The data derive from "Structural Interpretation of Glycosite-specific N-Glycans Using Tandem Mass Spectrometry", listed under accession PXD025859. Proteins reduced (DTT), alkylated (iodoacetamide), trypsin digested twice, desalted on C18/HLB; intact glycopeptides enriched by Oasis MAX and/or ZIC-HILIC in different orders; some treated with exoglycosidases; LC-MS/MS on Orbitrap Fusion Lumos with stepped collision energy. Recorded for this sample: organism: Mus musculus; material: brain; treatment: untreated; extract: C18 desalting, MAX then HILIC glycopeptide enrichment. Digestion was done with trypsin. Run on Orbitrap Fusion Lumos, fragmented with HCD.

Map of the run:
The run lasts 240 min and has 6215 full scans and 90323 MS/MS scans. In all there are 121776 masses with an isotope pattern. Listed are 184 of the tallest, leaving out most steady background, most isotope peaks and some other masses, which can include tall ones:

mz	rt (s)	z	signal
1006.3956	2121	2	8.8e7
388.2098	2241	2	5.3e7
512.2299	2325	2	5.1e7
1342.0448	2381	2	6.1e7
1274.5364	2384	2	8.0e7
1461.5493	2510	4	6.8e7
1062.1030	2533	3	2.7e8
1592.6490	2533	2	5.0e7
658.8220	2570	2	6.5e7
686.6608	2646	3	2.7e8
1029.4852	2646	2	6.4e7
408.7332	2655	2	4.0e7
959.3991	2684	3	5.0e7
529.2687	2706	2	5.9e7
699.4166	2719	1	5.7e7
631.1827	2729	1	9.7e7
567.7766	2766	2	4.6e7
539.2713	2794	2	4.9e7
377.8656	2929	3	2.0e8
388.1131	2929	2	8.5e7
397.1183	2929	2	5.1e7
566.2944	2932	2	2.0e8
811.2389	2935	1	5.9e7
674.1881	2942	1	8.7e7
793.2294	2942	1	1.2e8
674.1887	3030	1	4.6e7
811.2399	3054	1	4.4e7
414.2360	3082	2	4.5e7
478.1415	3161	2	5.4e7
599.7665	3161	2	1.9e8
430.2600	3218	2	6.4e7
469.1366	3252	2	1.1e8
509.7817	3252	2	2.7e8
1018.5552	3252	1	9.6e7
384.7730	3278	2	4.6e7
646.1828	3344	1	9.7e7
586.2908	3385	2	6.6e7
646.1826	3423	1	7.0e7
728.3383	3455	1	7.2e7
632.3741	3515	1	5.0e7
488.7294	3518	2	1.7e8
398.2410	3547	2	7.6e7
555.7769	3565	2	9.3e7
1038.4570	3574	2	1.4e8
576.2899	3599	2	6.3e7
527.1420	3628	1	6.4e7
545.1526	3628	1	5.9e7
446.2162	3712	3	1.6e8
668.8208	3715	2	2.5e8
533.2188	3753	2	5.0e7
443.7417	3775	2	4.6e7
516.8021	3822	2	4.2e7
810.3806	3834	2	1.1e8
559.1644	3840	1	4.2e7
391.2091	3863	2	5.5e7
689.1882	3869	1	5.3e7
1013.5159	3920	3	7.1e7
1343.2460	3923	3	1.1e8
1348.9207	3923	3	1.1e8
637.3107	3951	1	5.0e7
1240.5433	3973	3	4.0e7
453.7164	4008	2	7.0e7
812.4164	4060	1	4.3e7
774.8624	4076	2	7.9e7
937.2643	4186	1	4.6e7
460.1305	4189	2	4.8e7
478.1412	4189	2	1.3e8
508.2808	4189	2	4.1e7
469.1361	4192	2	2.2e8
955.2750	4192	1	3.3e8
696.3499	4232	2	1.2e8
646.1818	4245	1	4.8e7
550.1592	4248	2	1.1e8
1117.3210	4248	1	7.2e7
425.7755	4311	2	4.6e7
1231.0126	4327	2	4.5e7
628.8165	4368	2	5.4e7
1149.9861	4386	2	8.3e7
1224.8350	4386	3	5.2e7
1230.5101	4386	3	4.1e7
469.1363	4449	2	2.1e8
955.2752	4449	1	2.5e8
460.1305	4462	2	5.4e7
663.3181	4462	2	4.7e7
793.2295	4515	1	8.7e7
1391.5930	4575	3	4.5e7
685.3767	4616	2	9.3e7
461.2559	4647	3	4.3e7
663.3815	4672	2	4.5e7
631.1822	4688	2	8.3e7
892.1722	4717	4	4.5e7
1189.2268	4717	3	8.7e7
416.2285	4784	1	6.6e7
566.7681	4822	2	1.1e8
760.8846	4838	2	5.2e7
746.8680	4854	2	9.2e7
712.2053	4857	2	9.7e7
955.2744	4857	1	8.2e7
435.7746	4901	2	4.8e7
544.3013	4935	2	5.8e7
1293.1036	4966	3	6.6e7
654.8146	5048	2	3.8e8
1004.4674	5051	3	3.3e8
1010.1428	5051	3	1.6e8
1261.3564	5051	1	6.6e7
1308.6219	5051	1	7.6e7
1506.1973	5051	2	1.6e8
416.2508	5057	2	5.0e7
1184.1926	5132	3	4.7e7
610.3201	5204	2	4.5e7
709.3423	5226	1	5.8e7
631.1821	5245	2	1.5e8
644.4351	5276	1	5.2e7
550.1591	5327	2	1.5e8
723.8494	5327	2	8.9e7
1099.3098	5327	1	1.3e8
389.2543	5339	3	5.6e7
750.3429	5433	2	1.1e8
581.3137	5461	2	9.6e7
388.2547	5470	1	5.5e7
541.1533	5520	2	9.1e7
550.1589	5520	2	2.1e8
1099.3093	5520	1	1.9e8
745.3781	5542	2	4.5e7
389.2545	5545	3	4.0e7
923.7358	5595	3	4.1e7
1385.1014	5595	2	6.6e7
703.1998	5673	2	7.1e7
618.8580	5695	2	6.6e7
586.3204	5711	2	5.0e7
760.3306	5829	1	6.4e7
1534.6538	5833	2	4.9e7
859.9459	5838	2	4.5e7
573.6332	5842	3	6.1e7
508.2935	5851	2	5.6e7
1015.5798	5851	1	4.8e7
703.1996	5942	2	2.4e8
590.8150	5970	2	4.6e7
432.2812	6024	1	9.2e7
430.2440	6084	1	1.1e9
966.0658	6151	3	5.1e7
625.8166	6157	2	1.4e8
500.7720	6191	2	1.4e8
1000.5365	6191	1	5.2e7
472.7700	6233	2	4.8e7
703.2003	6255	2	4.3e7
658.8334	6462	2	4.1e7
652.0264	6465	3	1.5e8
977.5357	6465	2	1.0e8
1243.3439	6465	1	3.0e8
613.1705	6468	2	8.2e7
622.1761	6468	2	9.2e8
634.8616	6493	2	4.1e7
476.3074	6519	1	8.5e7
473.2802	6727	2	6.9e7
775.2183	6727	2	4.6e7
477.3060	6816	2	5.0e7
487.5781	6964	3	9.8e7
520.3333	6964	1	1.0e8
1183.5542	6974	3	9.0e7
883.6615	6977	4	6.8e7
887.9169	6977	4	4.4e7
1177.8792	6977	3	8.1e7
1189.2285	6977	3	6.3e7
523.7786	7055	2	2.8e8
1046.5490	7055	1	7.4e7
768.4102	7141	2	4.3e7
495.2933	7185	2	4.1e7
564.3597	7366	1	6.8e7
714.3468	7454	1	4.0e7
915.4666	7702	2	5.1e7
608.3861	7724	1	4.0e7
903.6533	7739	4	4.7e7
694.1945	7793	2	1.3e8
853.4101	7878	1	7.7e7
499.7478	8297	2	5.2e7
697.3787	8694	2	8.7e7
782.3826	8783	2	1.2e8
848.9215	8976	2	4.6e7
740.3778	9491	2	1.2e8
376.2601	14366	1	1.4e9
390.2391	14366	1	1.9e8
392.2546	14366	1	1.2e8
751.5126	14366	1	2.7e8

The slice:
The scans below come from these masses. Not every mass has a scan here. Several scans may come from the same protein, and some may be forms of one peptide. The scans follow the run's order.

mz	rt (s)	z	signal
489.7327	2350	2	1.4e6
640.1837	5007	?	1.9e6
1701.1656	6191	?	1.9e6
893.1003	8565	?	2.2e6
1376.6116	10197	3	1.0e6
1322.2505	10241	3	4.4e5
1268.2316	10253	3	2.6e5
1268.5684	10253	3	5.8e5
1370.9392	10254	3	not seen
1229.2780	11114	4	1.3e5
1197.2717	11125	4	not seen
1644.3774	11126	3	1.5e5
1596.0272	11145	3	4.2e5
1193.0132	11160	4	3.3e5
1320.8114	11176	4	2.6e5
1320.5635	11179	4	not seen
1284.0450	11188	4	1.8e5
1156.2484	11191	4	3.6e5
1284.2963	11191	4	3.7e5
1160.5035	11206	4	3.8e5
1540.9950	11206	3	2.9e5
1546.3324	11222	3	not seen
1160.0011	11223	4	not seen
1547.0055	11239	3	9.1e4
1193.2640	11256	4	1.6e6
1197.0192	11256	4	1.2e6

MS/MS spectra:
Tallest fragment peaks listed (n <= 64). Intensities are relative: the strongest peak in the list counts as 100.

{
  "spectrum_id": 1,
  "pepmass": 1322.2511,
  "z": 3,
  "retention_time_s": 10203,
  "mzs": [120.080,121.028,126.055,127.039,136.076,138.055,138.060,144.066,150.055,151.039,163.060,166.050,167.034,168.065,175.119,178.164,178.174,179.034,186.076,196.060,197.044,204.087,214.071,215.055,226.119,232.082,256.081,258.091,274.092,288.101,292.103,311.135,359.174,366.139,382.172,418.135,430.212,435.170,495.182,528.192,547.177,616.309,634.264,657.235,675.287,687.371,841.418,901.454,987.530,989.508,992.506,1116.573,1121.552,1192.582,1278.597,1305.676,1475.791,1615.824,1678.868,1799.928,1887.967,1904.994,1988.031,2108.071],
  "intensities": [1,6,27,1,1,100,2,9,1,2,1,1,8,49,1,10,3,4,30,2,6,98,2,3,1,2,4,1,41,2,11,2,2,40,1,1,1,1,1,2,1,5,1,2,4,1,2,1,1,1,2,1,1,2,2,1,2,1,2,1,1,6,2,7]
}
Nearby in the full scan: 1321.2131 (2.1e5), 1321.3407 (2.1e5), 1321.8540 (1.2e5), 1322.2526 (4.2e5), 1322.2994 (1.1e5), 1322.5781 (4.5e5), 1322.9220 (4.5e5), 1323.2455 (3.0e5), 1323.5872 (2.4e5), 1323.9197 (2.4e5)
Best candidate: LMNAPLYLAEWQNITK with an N-glycan of about 2060 Da, composition not settled, probability 90%
Protein: Amino acid transporter heavy chain SLC3A2 (Slc3a2, P10852)
Explained peaks:
136.076,immonium Y
138.055,ox HexNAc fragment
144.066,ox HexNAc fragment
168.065,ox HexNAc-2H2O
186.076,ox HexNAc-H2O
204.087,ox HexNAc
274.092,ox NeuAc-H2O
292.103,ox NeuAc
359.174,b(3)
366.139,ox HexHexNAc
430.212,b(4)
528.192,ox Hex2HexNAc
657.235,ox HexHexNAcNeuAc
687.371,int. PLYLAE
987.530,b(9)
989.508,y(8)
1116.573,b(10)
1475.791,y(12)
1904.994,Y0
2108.071,Y1

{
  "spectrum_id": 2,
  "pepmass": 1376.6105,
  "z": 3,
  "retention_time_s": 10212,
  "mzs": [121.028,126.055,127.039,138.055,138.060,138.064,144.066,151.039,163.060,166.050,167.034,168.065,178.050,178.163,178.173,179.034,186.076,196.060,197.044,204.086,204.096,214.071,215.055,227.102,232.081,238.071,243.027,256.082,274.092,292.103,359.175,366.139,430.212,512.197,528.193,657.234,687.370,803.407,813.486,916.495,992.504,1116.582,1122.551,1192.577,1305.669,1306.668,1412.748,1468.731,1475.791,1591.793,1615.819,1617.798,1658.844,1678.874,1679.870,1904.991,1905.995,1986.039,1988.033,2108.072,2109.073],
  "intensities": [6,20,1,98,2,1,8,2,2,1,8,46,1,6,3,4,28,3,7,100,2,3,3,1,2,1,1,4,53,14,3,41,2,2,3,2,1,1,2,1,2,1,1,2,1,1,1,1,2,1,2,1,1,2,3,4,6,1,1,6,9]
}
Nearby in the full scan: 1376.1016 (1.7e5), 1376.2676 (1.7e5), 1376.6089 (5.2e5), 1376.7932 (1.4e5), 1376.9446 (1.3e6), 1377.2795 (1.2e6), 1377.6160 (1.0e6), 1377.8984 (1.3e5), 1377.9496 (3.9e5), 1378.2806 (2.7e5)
Best candidate: LMNAPLYLAEWQNITK, glycosylated (about 2223 Da of glycan, composition uncertain), probability 90%
Protein: Amino acid transporter heavy chain SLC3A2 (Slc3a2, P10852)
Explained peaks:
138.055,ox HexNAc fragment
144.066,ox HexNAc fragment
168.065,ox HexNAc-2H2O
186.076,ox HexNAc-H2O
204.086,ox HexNAc
359.175,b(3)
366.139,ox HexHexNAc
430.212,b(4)
512.197,ox HexHexNAcFuc
528.193,ox Hex2HexNAc
687.370,int. PLYLAE
803.407,b(7)
916.495,b(8)
1116.582,b(10)
1475.791,y(12)
1904.991,Y0
1905.995,Y0+i
2108.072,Y1
2109.073,Y1+i

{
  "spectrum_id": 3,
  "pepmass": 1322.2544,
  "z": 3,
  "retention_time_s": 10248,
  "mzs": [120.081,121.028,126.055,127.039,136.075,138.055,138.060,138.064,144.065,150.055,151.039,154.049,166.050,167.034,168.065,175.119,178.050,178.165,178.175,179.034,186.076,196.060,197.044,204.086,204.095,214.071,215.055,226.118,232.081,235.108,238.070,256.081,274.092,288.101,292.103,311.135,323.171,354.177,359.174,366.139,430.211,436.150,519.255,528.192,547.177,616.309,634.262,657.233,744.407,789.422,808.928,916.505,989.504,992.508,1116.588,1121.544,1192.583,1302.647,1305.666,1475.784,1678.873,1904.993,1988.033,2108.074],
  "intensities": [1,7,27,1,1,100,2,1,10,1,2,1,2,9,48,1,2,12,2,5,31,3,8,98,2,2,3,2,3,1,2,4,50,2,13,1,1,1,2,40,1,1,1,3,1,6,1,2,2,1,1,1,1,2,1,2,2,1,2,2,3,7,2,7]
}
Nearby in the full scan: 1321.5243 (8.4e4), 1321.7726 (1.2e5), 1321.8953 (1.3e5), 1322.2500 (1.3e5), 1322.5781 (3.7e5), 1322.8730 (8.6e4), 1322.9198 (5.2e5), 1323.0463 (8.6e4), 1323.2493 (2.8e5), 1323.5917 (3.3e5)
Best candidate: LMNAPLYLAEWQNITK plus an N-glycan near 2060 Da; its composition is open, probability 90%
Protein: Amino acid transporter heavy chain SLC3A2 (Slc3a2, P10852)
Explained peaks:
136.075,immonium Y
138.055,ox HexNAc fragment
144.065,ox HexNAc fragment
168.065,ox HexNAc-2H2O
186.076,ox HexNAc-H2O
204.086,ox HexNAc
274.092,ox NeuAc-H2O
292.103,ox NeuAc
359.174,b(3)
366.139,ox HexHexNAc
430.211,b(4)
528.192,ox Hex2HexNAc
657.233,ox HexHexNAcNeuAc
789.422,y(6)
916.505,b(8)
989.504,y(8)
1116.588,b(10)
1302.647,b(11)
1475.784,y(12)
1904.993,Y0
2108.074,Y1

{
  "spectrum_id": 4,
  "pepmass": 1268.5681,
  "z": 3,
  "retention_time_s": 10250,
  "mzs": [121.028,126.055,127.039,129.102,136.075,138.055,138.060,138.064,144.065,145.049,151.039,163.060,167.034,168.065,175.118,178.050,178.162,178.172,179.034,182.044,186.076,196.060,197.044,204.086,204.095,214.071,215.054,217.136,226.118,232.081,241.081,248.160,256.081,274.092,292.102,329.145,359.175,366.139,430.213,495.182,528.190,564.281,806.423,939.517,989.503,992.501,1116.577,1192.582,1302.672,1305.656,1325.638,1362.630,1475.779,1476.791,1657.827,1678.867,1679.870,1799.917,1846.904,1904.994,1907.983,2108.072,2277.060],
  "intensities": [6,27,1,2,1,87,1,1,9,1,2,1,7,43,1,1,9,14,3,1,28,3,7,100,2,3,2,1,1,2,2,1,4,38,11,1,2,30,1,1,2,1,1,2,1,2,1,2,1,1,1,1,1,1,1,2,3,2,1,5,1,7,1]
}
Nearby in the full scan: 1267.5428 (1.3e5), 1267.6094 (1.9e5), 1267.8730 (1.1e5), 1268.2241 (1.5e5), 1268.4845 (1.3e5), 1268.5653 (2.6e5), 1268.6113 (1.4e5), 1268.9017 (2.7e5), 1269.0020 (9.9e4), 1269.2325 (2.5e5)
Best candidate: LMNAPLYLAEWQNITK with an N-glycan of about 1899 Da, composition not settled, probability 90%
Protein: Amino acid transporter heavy chain SLC3A2 (Slc3a2, P10852)
Explained peaks:
129.102,y(1)-H2O
136.075,immonium Y
138.055,ox HexNAc fragment
144.065,ox HexNAc fragment
168.065,ox HexNAc-2H2O
186.076,ox HexNAc-H2O
204.086,ox HexNAc
217.136,a(2)
248.160,y(2)
359.175,b(3)
366.139,ox HexHexNAc
430.213,b(4)
528.190,ox Hex2HexNAc
989.503,y(8)
1116.577,b(10)
1475.779,y(12)
1476.791,y(12)+i
1657.827,b(14)
1904.994,Y0
2108.072,Y1

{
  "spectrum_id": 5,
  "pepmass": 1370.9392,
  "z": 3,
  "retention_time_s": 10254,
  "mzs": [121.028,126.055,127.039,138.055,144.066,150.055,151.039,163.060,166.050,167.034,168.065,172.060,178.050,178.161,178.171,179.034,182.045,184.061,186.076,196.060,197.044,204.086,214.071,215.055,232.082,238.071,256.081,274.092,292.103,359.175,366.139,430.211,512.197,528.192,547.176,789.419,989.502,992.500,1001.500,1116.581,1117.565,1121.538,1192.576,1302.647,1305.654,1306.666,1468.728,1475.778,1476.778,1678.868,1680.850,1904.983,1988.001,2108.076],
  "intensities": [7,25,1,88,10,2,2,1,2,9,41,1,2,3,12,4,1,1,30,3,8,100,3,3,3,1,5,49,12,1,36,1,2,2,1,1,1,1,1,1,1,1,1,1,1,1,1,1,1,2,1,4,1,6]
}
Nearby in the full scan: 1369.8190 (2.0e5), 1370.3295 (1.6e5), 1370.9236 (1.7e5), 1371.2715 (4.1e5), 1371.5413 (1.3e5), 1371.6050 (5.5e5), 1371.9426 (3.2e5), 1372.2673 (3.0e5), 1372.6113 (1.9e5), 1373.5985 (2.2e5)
Best candidate: LMNAPLYLAEWQNITK plus an N-glycan near 2206 Da; its composition is open, probability 90%
Protein: Amino acid transporter heavy chain SLC3A2 (Slc3a2, P10852)
Explained peaks:
138.055,ox HexNAc fragment
144.066,ox HexNAc fragment
168.065,ox HexNAc-2H2O
186.076,ox HexNAc-H2O
204.086,ox HexNAc
274.092,ox NeuAc-H2O
292.103,ox NeuAc
359.175,b(3)
366.139,ox HexHexNAc
430.211,b(4)
512.197,ox HexHexNAcFuc
528.192,ox Hex2HexNAc
789.419,y(6)
989.502,y(8)
1116.581,b(10)
1302.647,b(11)
1475.778,y(12)
1476.778,y(12)+i
1904.983,Y0
2108.076,Y1

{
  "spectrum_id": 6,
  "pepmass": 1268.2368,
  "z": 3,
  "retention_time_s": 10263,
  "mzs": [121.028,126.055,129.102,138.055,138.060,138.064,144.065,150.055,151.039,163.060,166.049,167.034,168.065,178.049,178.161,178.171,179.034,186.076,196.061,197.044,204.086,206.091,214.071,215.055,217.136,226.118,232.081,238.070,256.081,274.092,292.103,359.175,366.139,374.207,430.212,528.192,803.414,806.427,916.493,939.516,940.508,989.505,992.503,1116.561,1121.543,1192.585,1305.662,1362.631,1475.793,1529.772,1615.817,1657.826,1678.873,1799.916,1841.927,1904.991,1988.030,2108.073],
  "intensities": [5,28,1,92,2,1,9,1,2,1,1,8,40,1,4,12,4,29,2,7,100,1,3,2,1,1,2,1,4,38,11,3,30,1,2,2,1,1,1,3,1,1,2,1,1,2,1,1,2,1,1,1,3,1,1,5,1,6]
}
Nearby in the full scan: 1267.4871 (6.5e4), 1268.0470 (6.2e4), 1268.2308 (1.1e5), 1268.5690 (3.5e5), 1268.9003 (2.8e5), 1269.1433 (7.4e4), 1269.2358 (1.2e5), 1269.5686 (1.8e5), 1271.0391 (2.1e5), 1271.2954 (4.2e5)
Best candidate: LMNAPLYLAEWQNITK, glycosylated (about 1898 Da of glycan, composition uncertain), probability 90%
Protein: Amino acid transporter heavy chain SLC3A2 (Slc3a2, P10852)
Explained peaks:
129.102,y(1)-H2O
138.055,ox HexNAc fragment
144.065,ox HexNAc fragment
168.065,ox HexNAc-2H2O
186.076,ox HexNAc-H2O
204.086,ox HexNAc
217.136,a(2)
274.092,ox NeuAc-H2O
292.103,ox NeuAc
359.175,b(3)
366.139,ox HexHexNAc
374.207,int. PLY
430.212,b(4)
528.192,ox Hex2HexNAc
803.414,b(7)
916.493,b(8)
989.505,y(8)
1116.561,b(10)
1475.793,y(12)
1657.826,b(14)
1904.991,Y0
2108.073,Y1

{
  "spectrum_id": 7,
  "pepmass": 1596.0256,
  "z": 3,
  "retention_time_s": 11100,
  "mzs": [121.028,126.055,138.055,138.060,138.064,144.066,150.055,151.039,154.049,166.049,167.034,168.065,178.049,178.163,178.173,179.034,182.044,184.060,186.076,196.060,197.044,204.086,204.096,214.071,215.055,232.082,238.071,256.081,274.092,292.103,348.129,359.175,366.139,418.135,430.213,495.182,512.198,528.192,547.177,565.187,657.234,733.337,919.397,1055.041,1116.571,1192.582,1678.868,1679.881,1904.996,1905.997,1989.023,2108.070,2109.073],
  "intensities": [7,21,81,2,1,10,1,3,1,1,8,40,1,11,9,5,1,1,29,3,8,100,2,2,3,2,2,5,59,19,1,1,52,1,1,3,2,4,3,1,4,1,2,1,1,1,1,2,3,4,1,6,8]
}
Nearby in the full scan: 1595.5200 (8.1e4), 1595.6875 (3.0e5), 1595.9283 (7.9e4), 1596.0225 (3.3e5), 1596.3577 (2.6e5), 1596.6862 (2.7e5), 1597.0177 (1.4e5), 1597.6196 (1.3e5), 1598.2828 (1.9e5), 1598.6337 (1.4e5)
Best candidate: LMNAPLYLAEWQNITK plus an N-glycan near 2880 Da; its composition is open, taking the precursor as the M+1 isotope peak, probability 90%
Protein: Amino acid transporter heavy chain SLC3A2 (Slc3a2, P10852)
Explained peaks:
138.055,ox HexNAc fragment
144.066,ox HexNAc fragment
168.065,ox HexNAc-2H2O
186.076,ox HexNAc-H2O
204.086,ox HexNAc
359.175,b(3)
366.139,ox HexHexNAc
430.213,b(4)
528.192,ox Hex2HexNAc
1116.571,b(10)
1904.996,Y0
1905.997,Y0+i
2108.070,Y1
2109.073,Y1+i

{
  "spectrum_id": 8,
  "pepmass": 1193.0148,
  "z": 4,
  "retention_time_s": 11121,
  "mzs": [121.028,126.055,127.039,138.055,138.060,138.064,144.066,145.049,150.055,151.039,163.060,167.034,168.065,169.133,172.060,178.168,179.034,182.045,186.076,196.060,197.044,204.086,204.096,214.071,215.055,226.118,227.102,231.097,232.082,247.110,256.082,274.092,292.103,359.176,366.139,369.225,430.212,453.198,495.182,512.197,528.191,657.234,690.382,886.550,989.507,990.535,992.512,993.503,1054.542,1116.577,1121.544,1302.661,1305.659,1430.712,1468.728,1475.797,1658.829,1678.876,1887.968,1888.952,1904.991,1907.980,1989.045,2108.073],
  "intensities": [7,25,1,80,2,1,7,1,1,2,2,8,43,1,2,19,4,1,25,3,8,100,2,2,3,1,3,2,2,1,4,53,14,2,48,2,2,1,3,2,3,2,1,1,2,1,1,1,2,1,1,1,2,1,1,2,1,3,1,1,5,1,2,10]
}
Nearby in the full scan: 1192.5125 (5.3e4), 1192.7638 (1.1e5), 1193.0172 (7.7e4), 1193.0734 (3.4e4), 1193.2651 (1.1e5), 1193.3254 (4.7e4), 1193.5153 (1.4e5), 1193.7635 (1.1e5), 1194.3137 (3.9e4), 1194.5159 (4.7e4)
Best candidate: LMNAPLYLAEWQNITK, glycosylated (about 2864 Da of glycan, composition uncertain), probability 90%
Protein: Amino acid transporter heavy chain SLC3A2 (Slc3a2, P10852)
Explained peaks:
138.055,ox HexNAc fragment
144.066,ox HexNAc fragment
168.065,ox HexNAc-2H2O
186.076,ox HexNAc-H2O
204.086,ox HexNAc
359.176,b(3)
366.139,ox HexHexNAc
430.212,b(4)
512.197,ox HexHexNAcFuc
528.191,ox Hex2HexNAc
989.507,y(8)
1054.542,Y1^2
1116.577,b(10)
1302.661,b(11)
1430.712,b(12)
1475.797,y(12)
1904.991,Y0
2108.073,Y1

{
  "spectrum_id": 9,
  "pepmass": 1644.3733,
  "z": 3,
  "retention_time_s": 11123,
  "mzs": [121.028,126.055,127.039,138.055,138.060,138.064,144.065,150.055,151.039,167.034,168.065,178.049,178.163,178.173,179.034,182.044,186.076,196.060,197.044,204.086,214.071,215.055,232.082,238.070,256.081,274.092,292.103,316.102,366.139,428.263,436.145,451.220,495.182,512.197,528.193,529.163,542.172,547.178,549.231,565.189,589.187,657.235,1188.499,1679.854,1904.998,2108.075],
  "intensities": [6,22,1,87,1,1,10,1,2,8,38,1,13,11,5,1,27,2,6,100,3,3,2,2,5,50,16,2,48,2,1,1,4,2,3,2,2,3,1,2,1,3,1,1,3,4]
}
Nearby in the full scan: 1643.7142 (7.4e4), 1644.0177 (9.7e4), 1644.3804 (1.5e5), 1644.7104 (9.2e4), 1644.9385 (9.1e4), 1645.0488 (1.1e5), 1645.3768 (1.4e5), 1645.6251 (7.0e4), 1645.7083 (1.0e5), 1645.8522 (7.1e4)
Best candidate: unidentified

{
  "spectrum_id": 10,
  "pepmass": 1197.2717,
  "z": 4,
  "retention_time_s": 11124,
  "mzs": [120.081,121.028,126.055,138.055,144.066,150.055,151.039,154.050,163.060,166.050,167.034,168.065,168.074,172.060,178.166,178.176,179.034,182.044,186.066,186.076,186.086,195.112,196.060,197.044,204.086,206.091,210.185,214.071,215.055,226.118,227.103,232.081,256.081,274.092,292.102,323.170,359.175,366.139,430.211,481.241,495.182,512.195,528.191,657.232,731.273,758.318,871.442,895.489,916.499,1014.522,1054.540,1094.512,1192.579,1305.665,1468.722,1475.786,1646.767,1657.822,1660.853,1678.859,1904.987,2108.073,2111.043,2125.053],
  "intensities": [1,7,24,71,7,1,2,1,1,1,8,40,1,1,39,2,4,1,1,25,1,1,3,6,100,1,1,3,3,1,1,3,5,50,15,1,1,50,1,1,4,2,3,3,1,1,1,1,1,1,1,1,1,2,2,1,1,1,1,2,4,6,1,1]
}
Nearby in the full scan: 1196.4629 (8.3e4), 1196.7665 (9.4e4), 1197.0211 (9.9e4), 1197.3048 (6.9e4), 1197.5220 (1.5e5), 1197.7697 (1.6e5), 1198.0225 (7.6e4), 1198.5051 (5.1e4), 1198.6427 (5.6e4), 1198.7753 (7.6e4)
Best candidate: LMNAPLYLAEWQNITK, glycosylated (about 2880 Da of glycan, composition uncertain), taking the precursor as the M+1 isotope peak, probability 90%
Protein: Amino acid transporter heavy chain SLC3A2 (Slc3a2, P10852)
Explained peaks:
138.055,ox HexNAc fragment
144.066,ox HexNAc fragment
168.065,ox HexNAc-2H2O
186.076,ox HexNAc-H2O
186.086,int. NA
204.086,ox HexNAc
359.175,b(3)
366.139,ox HexHexNAc
430.211,b(4)
528.191,ox Hex2HexNAc
916.499,b(8)
1054.540,Y1^2
1475.786,y(12)
1657.822,b(14)
1660.853,y(14)
1904.987,Y0
2108.073,Y1

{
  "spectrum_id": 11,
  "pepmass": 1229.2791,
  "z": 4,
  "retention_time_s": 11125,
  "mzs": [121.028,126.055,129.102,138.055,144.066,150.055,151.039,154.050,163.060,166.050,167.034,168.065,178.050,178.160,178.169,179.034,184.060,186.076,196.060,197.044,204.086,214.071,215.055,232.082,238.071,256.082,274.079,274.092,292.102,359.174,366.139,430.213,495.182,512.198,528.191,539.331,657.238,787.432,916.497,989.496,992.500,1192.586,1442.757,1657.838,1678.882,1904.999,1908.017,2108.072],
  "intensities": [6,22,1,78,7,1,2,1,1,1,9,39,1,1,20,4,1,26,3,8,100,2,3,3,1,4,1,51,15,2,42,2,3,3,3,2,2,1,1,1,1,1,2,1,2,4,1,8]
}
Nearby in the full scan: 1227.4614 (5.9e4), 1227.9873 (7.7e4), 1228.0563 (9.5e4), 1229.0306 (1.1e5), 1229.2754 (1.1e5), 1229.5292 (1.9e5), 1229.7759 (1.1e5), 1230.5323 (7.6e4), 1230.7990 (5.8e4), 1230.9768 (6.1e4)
Best candidate: LMNAPLYLAEWQNITK, glycosylated (about 3009 Da of glycan, composition uncertain), probability 90%
Protein: Amino acid transporter heavy chain SLC3A2 (Slc3a2, P10852)
Explained peaks:
129.102,y(1)-H2O
138.055,ox HexNAc fragment
144.066,ox HexNAc fragment
168.065,ox HexNAc-2H2O
186.076,ox HexNAc-H2O
204.086,ox HexNAc
274.092,ox NeuAc-H2O
292.102,ox NeuAc
359.174,b(3)
366.139,ox HexHexNAc
430.213,b(4)
528.191,ox Hex2HexNAc
657.238,ox HexHexNAcNeuAc
916.497,b(8)
989.496,y(8)
1657.838,b(14)
1904.999,Y0
2108.072,Y1

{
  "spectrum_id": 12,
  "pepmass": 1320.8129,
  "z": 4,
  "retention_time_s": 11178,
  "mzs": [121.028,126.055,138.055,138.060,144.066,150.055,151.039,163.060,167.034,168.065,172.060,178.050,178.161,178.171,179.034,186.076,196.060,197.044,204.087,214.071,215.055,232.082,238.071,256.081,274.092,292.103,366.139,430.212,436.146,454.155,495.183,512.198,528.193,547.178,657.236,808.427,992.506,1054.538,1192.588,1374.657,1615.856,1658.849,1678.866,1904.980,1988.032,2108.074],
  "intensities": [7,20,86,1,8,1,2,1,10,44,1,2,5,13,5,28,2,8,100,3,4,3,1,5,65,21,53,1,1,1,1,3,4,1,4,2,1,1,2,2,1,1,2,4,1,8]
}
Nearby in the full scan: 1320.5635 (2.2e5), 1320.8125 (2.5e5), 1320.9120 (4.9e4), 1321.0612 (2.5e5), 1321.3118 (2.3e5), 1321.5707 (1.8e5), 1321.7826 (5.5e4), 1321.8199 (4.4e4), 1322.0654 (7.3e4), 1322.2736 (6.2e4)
Best candidate: unknown

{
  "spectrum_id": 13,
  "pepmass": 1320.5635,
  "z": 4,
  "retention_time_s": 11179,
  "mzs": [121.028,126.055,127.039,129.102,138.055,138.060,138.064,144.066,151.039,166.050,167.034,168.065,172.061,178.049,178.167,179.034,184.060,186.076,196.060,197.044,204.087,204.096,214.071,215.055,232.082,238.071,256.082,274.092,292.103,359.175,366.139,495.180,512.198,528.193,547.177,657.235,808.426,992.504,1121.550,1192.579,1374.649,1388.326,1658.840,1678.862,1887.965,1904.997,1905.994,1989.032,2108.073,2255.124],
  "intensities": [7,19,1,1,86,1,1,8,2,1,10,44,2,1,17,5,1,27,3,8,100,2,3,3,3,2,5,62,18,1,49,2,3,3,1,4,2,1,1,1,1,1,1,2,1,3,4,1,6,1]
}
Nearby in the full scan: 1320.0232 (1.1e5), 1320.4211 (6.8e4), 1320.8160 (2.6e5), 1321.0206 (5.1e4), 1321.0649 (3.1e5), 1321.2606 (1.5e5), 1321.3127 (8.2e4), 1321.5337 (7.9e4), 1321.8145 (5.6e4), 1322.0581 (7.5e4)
Best candidate: no peptide assigned

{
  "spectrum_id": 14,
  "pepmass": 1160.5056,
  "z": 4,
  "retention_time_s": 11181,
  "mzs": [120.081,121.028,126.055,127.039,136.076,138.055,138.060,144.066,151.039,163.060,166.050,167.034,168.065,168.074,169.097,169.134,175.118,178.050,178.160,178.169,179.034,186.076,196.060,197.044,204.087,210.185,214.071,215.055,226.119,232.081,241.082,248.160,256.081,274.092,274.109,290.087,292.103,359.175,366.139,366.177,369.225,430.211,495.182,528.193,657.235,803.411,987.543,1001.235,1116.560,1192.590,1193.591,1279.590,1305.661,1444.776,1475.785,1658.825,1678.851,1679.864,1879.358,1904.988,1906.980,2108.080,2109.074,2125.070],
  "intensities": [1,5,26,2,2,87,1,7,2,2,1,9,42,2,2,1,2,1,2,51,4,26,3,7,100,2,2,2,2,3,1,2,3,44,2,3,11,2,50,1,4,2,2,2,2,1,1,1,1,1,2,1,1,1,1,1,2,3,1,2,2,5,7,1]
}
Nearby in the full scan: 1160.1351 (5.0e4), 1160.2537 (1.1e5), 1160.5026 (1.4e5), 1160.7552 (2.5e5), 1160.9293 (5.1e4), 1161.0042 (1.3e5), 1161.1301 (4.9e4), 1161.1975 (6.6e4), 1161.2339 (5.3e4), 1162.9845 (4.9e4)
Best candidate: LMNAPLYLAEWQNITK plus an N-glycan near 2733 Da; its composition is open, taking the precursor as the M+1 isotope peak, probability 90%
Protein: Amino acid transporter heavy chain SLC3A2 (Slc3a2, P10852)
Explained peaks:
136.076,immonium Y
138.055,ox HexNAc fragment
144.066,ox HexNAc fragment
168.065,ox HexNAc-2H2O
169.097,int. AP
186.076,ox HexNAc-H2O
204.087,ox HexNAc
248.160,y(2)
274.092,ox NeuAc-H2O
292.103,ox NeuAc
359.175,b(3)
366.139,ox HexHexNAc
430.211,b(4)
528.193,ox Hex2HexNAc
657.235,ox HexHexNAcNeuAc
803.411,b(7)
987.543,b(9)
1116.560,b(10)
1475.785,y(12)
1904.988,Y0
2108.080,Y1
2109.074,Y1+i

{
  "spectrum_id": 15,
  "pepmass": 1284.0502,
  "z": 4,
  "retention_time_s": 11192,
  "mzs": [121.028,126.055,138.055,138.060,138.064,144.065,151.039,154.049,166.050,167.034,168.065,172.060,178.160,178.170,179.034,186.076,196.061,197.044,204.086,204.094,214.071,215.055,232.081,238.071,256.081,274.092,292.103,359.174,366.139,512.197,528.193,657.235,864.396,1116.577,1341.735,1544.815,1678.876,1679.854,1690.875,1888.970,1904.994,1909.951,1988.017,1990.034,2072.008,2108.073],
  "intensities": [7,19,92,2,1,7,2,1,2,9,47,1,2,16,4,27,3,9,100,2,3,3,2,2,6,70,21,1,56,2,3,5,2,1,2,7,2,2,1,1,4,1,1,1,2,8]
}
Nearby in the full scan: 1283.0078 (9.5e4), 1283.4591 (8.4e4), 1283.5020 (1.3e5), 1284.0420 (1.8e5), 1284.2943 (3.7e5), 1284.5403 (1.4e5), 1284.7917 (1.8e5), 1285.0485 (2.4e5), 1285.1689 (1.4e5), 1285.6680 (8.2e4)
Best candidate: unidentified

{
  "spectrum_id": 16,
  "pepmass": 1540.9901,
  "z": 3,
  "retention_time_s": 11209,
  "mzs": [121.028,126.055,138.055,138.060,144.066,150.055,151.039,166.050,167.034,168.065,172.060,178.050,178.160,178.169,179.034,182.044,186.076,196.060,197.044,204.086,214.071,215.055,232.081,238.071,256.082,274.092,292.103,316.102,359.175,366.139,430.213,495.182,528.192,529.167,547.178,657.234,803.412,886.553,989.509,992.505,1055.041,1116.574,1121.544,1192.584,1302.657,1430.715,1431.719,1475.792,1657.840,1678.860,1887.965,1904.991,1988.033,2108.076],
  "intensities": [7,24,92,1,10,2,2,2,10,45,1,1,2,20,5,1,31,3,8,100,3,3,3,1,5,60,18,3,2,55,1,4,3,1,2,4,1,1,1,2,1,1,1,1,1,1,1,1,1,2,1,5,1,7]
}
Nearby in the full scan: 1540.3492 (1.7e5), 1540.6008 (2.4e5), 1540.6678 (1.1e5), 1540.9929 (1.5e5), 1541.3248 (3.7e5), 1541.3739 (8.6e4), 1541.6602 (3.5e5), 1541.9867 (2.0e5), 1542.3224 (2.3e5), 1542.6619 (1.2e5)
Best candidate: LMNAPLYLAEWQNITK plus an N-glycan near 2716 Da; its composition is open, probability 90%
Protein: Amino acid transporter heavy chain SLC3A2 (Slc3a2, P10852)
Explained peaks:
138.055,ox HexNAc fragment
144.066,ox HexNAc fragment
168.065,ox HexNAc-2H2O
186.076,ox HexNAc-H2O
204.086,ox HexNAc
274.092,ox NeuAc-H2O
292.103,ox NeuAc
359.175,b(3)
366.139,ox HexHexNAc
430.213,b(4)
528.192,ox Hex2HexNAc
657.234,ox HexHexNAcNeuAc
803.412,b(7)
989.509,y(8)
1116.574,b(10)
1302.657,b(11)
1430.715,b(12)
1431.719,b(12)+i
1475.792,y(12)
1657.840,b(14)
1904.991,Y0
2108.076,Y1

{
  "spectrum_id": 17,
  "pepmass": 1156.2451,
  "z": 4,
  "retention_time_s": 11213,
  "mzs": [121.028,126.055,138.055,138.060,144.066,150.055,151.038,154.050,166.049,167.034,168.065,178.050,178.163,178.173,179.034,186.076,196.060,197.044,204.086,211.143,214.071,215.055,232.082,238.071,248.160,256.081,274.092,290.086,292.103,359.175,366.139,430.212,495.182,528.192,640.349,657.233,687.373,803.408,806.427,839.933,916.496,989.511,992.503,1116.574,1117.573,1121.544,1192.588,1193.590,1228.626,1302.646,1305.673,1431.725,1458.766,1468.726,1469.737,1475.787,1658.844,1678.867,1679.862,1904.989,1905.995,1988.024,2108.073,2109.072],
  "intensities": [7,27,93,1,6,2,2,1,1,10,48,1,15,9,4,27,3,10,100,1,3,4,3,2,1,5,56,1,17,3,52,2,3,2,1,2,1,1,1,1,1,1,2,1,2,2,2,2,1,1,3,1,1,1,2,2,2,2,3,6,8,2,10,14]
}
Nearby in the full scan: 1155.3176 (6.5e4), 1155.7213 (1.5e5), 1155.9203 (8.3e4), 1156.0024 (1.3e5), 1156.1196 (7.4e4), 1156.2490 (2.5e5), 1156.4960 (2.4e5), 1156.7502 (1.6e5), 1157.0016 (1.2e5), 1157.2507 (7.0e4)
Best candidate: LMNAPLYLAEWQNITK carrying about 2717 Da of N-glycan of unsettled composition, probability 90%
Protein: Amino acid transporter heavy chain SLC3A2 (Slc3a2, P10852)
Explained peaks:
138.055,ox HexNAc fragment
144.066,ox HexNAc fragment
168.065,ox HexNAc-2H2O
186.076,ox HexNAc-H2O
204.086,ox HexNAc
211.143,int. PL
248.160,y(2)
274.092,ox NeuAc-H2O
292.103,ox NeuAc
359.175,b(3)
366.139,ox HexHexNAc
430.212,b(4)
528.192,ox Hex2HexNAc
640.349,b(6)
657.233,ox HexHexNAcNeuAc
687.373,int. PLYLAE
803.408,b(7)
916.496,b(8)
989.511,y(8)
1116.574,b(10)
1117.573,b(10)+i
1302.646,b(11)
1458.766,y(12)-NH3
1475.787,y(12)
1904.989,Y0
1905.995,Y0+i
2108.073,Y1
2109.072,Y1+i

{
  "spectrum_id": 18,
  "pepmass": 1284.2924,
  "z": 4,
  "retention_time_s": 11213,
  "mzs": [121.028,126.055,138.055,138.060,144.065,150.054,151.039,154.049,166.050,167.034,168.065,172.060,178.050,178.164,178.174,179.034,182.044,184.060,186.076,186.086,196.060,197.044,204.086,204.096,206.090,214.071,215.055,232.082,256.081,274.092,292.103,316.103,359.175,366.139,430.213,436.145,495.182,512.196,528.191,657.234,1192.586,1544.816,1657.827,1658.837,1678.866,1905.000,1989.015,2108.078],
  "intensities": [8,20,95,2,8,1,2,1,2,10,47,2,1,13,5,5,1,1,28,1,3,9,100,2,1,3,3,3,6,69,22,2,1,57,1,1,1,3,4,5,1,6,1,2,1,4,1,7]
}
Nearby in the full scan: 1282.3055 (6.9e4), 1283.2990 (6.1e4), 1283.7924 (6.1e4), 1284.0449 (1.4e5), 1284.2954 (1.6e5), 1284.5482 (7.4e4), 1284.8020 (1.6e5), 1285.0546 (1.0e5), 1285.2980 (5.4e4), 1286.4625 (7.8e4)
Best candidate: LMNAPLYLAEWQNITK, glycosylated (about 3227 Da of glycan, composition uncertain), taking the precursor as the M+2 isotope peak, probability 90%
Protein: Amino acid transporter heavy chain SLC3A2 (Slc3a2, P10852)
Explained peaks:
138.055,ox HexNAc fragment
144.065,ox HexNAc fragment
168.065,ox HexNAc-2H2O
186.076,ox HexNAc-H2O
186.086,int. NA
204.086,ox HexNAc
274.092,ox NeuAc-H2O
292.103,ox NeuAc
359.175,b(3)
366.139,ox HexHexNAc
430.213,b(4)
512.196,ox HexHexNAcFuc
528.191,ox Hex2HexNAc
657.234,ox HexHexNAcNeuAc
1657.827,b(14)
1658.837,b(14)+i
1905.000,Y0
2108.078,Y1

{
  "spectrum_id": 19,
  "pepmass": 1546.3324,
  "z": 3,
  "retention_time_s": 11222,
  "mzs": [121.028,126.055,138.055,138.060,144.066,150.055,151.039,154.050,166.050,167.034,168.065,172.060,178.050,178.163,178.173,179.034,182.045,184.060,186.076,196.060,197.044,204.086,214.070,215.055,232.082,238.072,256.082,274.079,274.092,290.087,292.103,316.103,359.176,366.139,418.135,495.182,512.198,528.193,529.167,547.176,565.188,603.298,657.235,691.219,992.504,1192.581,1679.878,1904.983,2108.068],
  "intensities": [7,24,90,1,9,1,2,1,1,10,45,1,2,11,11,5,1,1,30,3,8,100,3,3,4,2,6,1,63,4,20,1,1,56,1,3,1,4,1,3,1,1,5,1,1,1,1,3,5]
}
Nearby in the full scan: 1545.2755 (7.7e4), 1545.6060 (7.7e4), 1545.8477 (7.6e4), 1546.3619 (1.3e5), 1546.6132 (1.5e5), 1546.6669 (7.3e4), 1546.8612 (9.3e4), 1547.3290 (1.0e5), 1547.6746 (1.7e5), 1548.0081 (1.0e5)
Best candidate: no confident match

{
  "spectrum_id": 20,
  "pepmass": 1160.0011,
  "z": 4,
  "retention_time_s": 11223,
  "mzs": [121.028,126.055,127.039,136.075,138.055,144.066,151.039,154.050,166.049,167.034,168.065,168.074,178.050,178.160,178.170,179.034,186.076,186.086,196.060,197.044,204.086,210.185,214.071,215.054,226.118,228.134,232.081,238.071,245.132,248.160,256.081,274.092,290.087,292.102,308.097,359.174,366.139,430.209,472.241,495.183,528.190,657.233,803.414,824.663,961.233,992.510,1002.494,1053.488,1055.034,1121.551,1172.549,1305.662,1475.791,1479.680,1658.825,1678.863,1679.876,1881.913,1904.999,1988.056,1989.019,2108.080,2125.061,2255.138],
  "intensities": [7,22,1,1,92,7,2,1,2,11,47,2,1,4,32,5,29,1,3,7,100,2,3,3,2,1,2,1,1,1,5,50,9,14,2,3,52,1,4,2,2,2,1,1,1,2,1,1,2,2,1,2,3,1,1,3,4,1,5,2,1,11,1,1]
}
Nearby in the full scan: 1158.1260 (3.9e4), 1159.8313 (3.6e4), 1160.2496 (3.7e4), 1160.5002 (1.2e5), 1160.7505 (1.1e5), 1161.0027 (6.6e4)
Best candidate: LMNAPLYLAEWQNITK with an N-glycan of about 2732 Da, composition not settled, probability 90%
Protein: Amino acid transporter heavy chain SLC3A2 (Slc3a2, P10852)
Explained peaks:
136.075,immonium Y
138.055,ox HexNAc fragment
144.066,ox HexNAc fragment
168.065,ox HexNAc-2H2O
186.076,ox HexNAc-H2O
186.086,int. NA
204.086,ox HexNAc
228.134,int. NI
245.132,b(2)
248.160,y(2)
274.092,ox NeuAc-H2O
292.102,ox NeuAc
359.174,b(3)
366.139,ox HexHexNAc
430.209,b(4)
528.190,ox Hex2HexNAc
657.233,ox HexHexNAcNeuAc
803.414,b(7)
1475.791,y(12)
1904.999,Y0
2108.080,Y1

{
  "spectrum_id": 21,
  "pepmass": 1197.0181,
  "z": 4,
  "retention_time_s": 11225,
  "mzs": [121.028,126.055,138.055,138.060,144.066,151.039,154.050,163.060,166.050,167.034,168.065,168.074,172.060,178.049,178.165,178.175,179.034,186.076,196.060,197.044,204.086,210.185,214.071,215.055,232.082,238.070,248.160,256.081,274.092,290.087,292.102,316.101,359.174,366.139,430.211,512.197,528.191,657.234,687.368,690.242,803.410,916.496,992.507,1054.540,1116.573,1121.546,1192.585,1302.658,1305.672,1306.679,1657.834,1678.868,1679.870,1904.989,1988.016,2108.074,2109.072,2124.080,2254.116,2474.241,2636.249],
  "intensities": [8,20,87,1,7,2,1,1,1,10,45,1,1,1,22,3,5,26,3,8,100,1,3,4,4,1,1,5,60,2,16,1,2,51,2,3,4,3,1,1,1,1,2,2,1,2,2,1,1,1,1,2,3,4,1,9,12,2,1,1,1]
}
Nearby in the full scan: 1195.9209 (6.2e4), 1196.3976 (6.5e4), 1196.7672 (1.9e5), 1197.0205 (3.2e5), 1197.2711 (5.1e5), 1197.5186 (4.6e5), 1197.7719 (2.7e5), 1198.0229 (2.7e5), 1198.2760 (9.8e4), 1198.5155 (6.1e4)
Best candidate: LMNAPLYLAEWQNITK, glycosylated (about 2880 Da of glycan, composition uncertain), probability 90%
Protein: Amino acid transporter heavy chain SLC3A2 (Slc3a2, P10852)
Explained peaks:
138.055,ox HexNAc fragment
144.066,ox HexNAc fragment
168.065,ox HexNAc-2H2O
186.076,ox HexNAc-H2O
204.086,ox HexNAc
248.160,y(2)
359.174,b(3)
366.139,ox HexHexNAc
430.211,b(4)
528.191,ox Hex2HexNAc
687.368,int. PLYLAE
803.410,b(7)
916.496,b(8)
1054.540,Y1^2
1116.573,b(10)
1302.658,b(11)
1657.834,b(14)
1904.989,Y0
2108.074,Y1
2109.072,Y1+i

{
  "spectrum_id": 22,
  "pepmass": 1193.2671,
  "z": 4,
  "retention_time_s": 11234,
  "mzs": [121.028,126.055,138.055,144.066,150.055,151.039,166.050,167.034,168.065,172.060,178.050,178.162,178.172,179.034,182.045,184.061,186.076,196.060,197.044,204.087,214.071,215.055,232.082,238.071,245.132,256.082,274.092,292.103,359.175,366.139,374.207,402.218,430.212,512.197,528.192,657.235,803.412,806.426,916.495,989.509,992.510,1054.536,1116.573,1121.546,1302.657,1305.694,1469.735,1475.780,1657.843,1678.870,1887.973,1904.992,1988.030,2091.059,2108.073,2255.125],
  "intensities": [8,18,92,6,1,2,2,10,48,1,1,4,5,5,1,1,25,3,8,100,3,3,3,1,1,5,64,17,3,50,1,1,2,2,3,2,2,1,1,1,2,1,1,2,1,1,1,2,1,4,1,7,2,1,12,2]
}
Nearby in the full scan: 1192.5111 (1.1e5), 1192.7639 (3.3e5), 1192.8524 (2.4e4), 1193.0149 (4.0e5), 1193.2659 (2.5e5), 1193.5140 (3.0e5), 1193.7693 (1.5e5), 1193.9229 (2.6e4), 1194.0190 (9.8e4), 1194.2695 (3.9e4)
Best candidate: LMNAPLYLAEWQNITK, glycosylated (about 2864 Da of glycan, composition uncertain), taking the precursor as the M+1 isotope peak, probability 90%
Protein: Amino acid transporter heavy chain SLC3A2 (Slc3a2, P10852)
Explained peaks:
138.055,ox HexNAc fragment
144.066,ox HexNAc fragment
168.065,ox HexNAc-2H2O
186.076,ox HexNAc-H2O
204.087,ox HexNAc
245.132,b(2)
359.175,b(3)
366.139,ox HexHexNAc
374.207,int. PLY
402.218,a(4)
430.212,b(4)
512.197,ox HexHexNAcFuc
528.192,ox Hex2HexNAc
803.412,b(7)
916.495,b(8)
989.509,y(8)
1054.536,Y1^2
1116.573,b(10)
1302.657,b(11)
1475.780,y(12)
1657.843,b(14)
1904.992,Y0
2108.073,Y1

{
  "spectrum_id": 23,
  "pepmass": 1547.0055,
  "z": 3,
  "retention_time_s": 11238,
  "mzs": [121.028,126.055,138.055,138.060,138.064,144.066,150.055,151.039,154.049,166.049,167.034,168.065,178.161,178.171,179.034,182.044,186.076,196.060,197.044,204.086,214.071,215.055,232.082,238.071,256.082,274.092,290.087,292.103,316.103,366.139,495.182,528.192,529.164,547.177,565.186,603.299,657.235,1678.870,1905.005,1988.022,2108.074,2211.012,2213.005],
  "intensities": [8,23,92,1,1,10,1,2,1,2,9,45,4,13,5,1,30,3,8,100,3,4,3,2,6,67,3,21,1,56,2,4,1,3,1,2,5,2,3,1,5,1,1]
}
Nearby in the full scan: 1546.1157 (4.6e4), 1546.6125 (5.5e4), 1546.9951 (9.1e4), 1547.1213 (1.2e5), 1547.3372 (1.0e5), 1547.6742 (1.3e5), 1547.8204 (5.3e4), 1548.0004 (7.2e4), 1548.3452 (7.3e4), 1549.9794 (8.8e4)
Best candidate: no peptide assigned

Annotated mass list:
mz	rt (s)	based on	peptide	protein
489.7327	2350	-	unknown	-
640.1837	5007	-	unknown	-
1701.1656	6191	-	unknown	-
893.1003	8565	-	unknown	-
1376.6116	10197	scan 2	LMNAPLYLAEWQNITK carrying about 2223 Da of N-glycan of unsettled composition	Slc3a2
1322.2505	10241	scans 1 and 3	LMNAPLYLAEWQNITK, glycosylated (about 2060 Da of glycan, composition uncertain)	Slc3a2
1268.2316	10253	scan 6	LMNAPLYLAEWQNITK carrying about 1898 Da of N-glycan of unsettled composition	Slc3a2
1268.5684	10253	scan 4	LMNAPLYLAEWQNITK carrying about 1899 Da of N-glycan of unsettled composition	Slc3a2
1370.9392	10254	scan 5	LMNAPLYLAEWQNITK, glycosylated (about 2206 Da of glycan, composition uncertain)	Slc3a2
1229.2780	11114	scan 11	LMNAPLYLAEWQNITK carrying about 3009 Da of N-glycan of unsettled composition	Slc3a2
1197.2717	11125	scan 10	LMNAPLYLAEWQNITK plus an N-glycan near 2880 Da; its composition is open, taking the precursor as the M+1 isotope peak	Slc3a2
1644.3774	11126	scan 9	unknown	-
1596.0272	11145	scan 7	LMNAPLYLAEWQNITK carrying about 2880 Da of N-glycan of unsettled composition, taking the precursor as the M+1 isotope peak	Slc3a2
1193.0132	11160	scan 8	LMNAPLYLAEWQNITK carrying about 2864 Da of N-glycan of unsettled composition	Slc3a2
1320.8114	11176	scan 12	unknown	-
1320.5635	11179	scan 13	unknown	-
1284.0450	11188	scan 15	unknown	-
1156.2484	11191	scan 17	LMNAPLYLAEWQNITK plus an N-glycan near 2717 Da; its composition is open	Slc3a2
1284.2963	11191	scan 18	LMNAPLYLAEWQNITK carrying about 3227 Da of N-glycan of unsettled composition, taking the precursor as the M+2 isotope peak	Slc3a2
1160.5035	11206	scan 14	LMNAPLYLAEWQNITK carrying about 2733 Da of N-glycan of unsettled composition, taking the precursor as the M+1 isotope peak	Slc3a2
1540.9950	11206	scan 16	LMNAPLYLAEWQNITK plus an N-glycan near 2716 Da; its composition is open	Slc3a2
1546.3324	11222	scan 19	unknown	-
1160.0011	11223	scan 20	LMNAPLYLAEWQNITK carrying about 2732 Da of N-glycan of unsettled composition	Slc3a2
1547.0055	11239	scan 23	unknown	-
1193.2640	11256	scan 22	LMNAPLYLAEWQNITK carrying about 2864 Da of N-glycan of unsettled composition, taking the precursor as the M+1 isotope peak	Slc3a2
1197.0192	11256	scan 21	LMNAPLYLAEWQNITK with an N-glycan of about 2880 Da, composition not settled	Slc3a2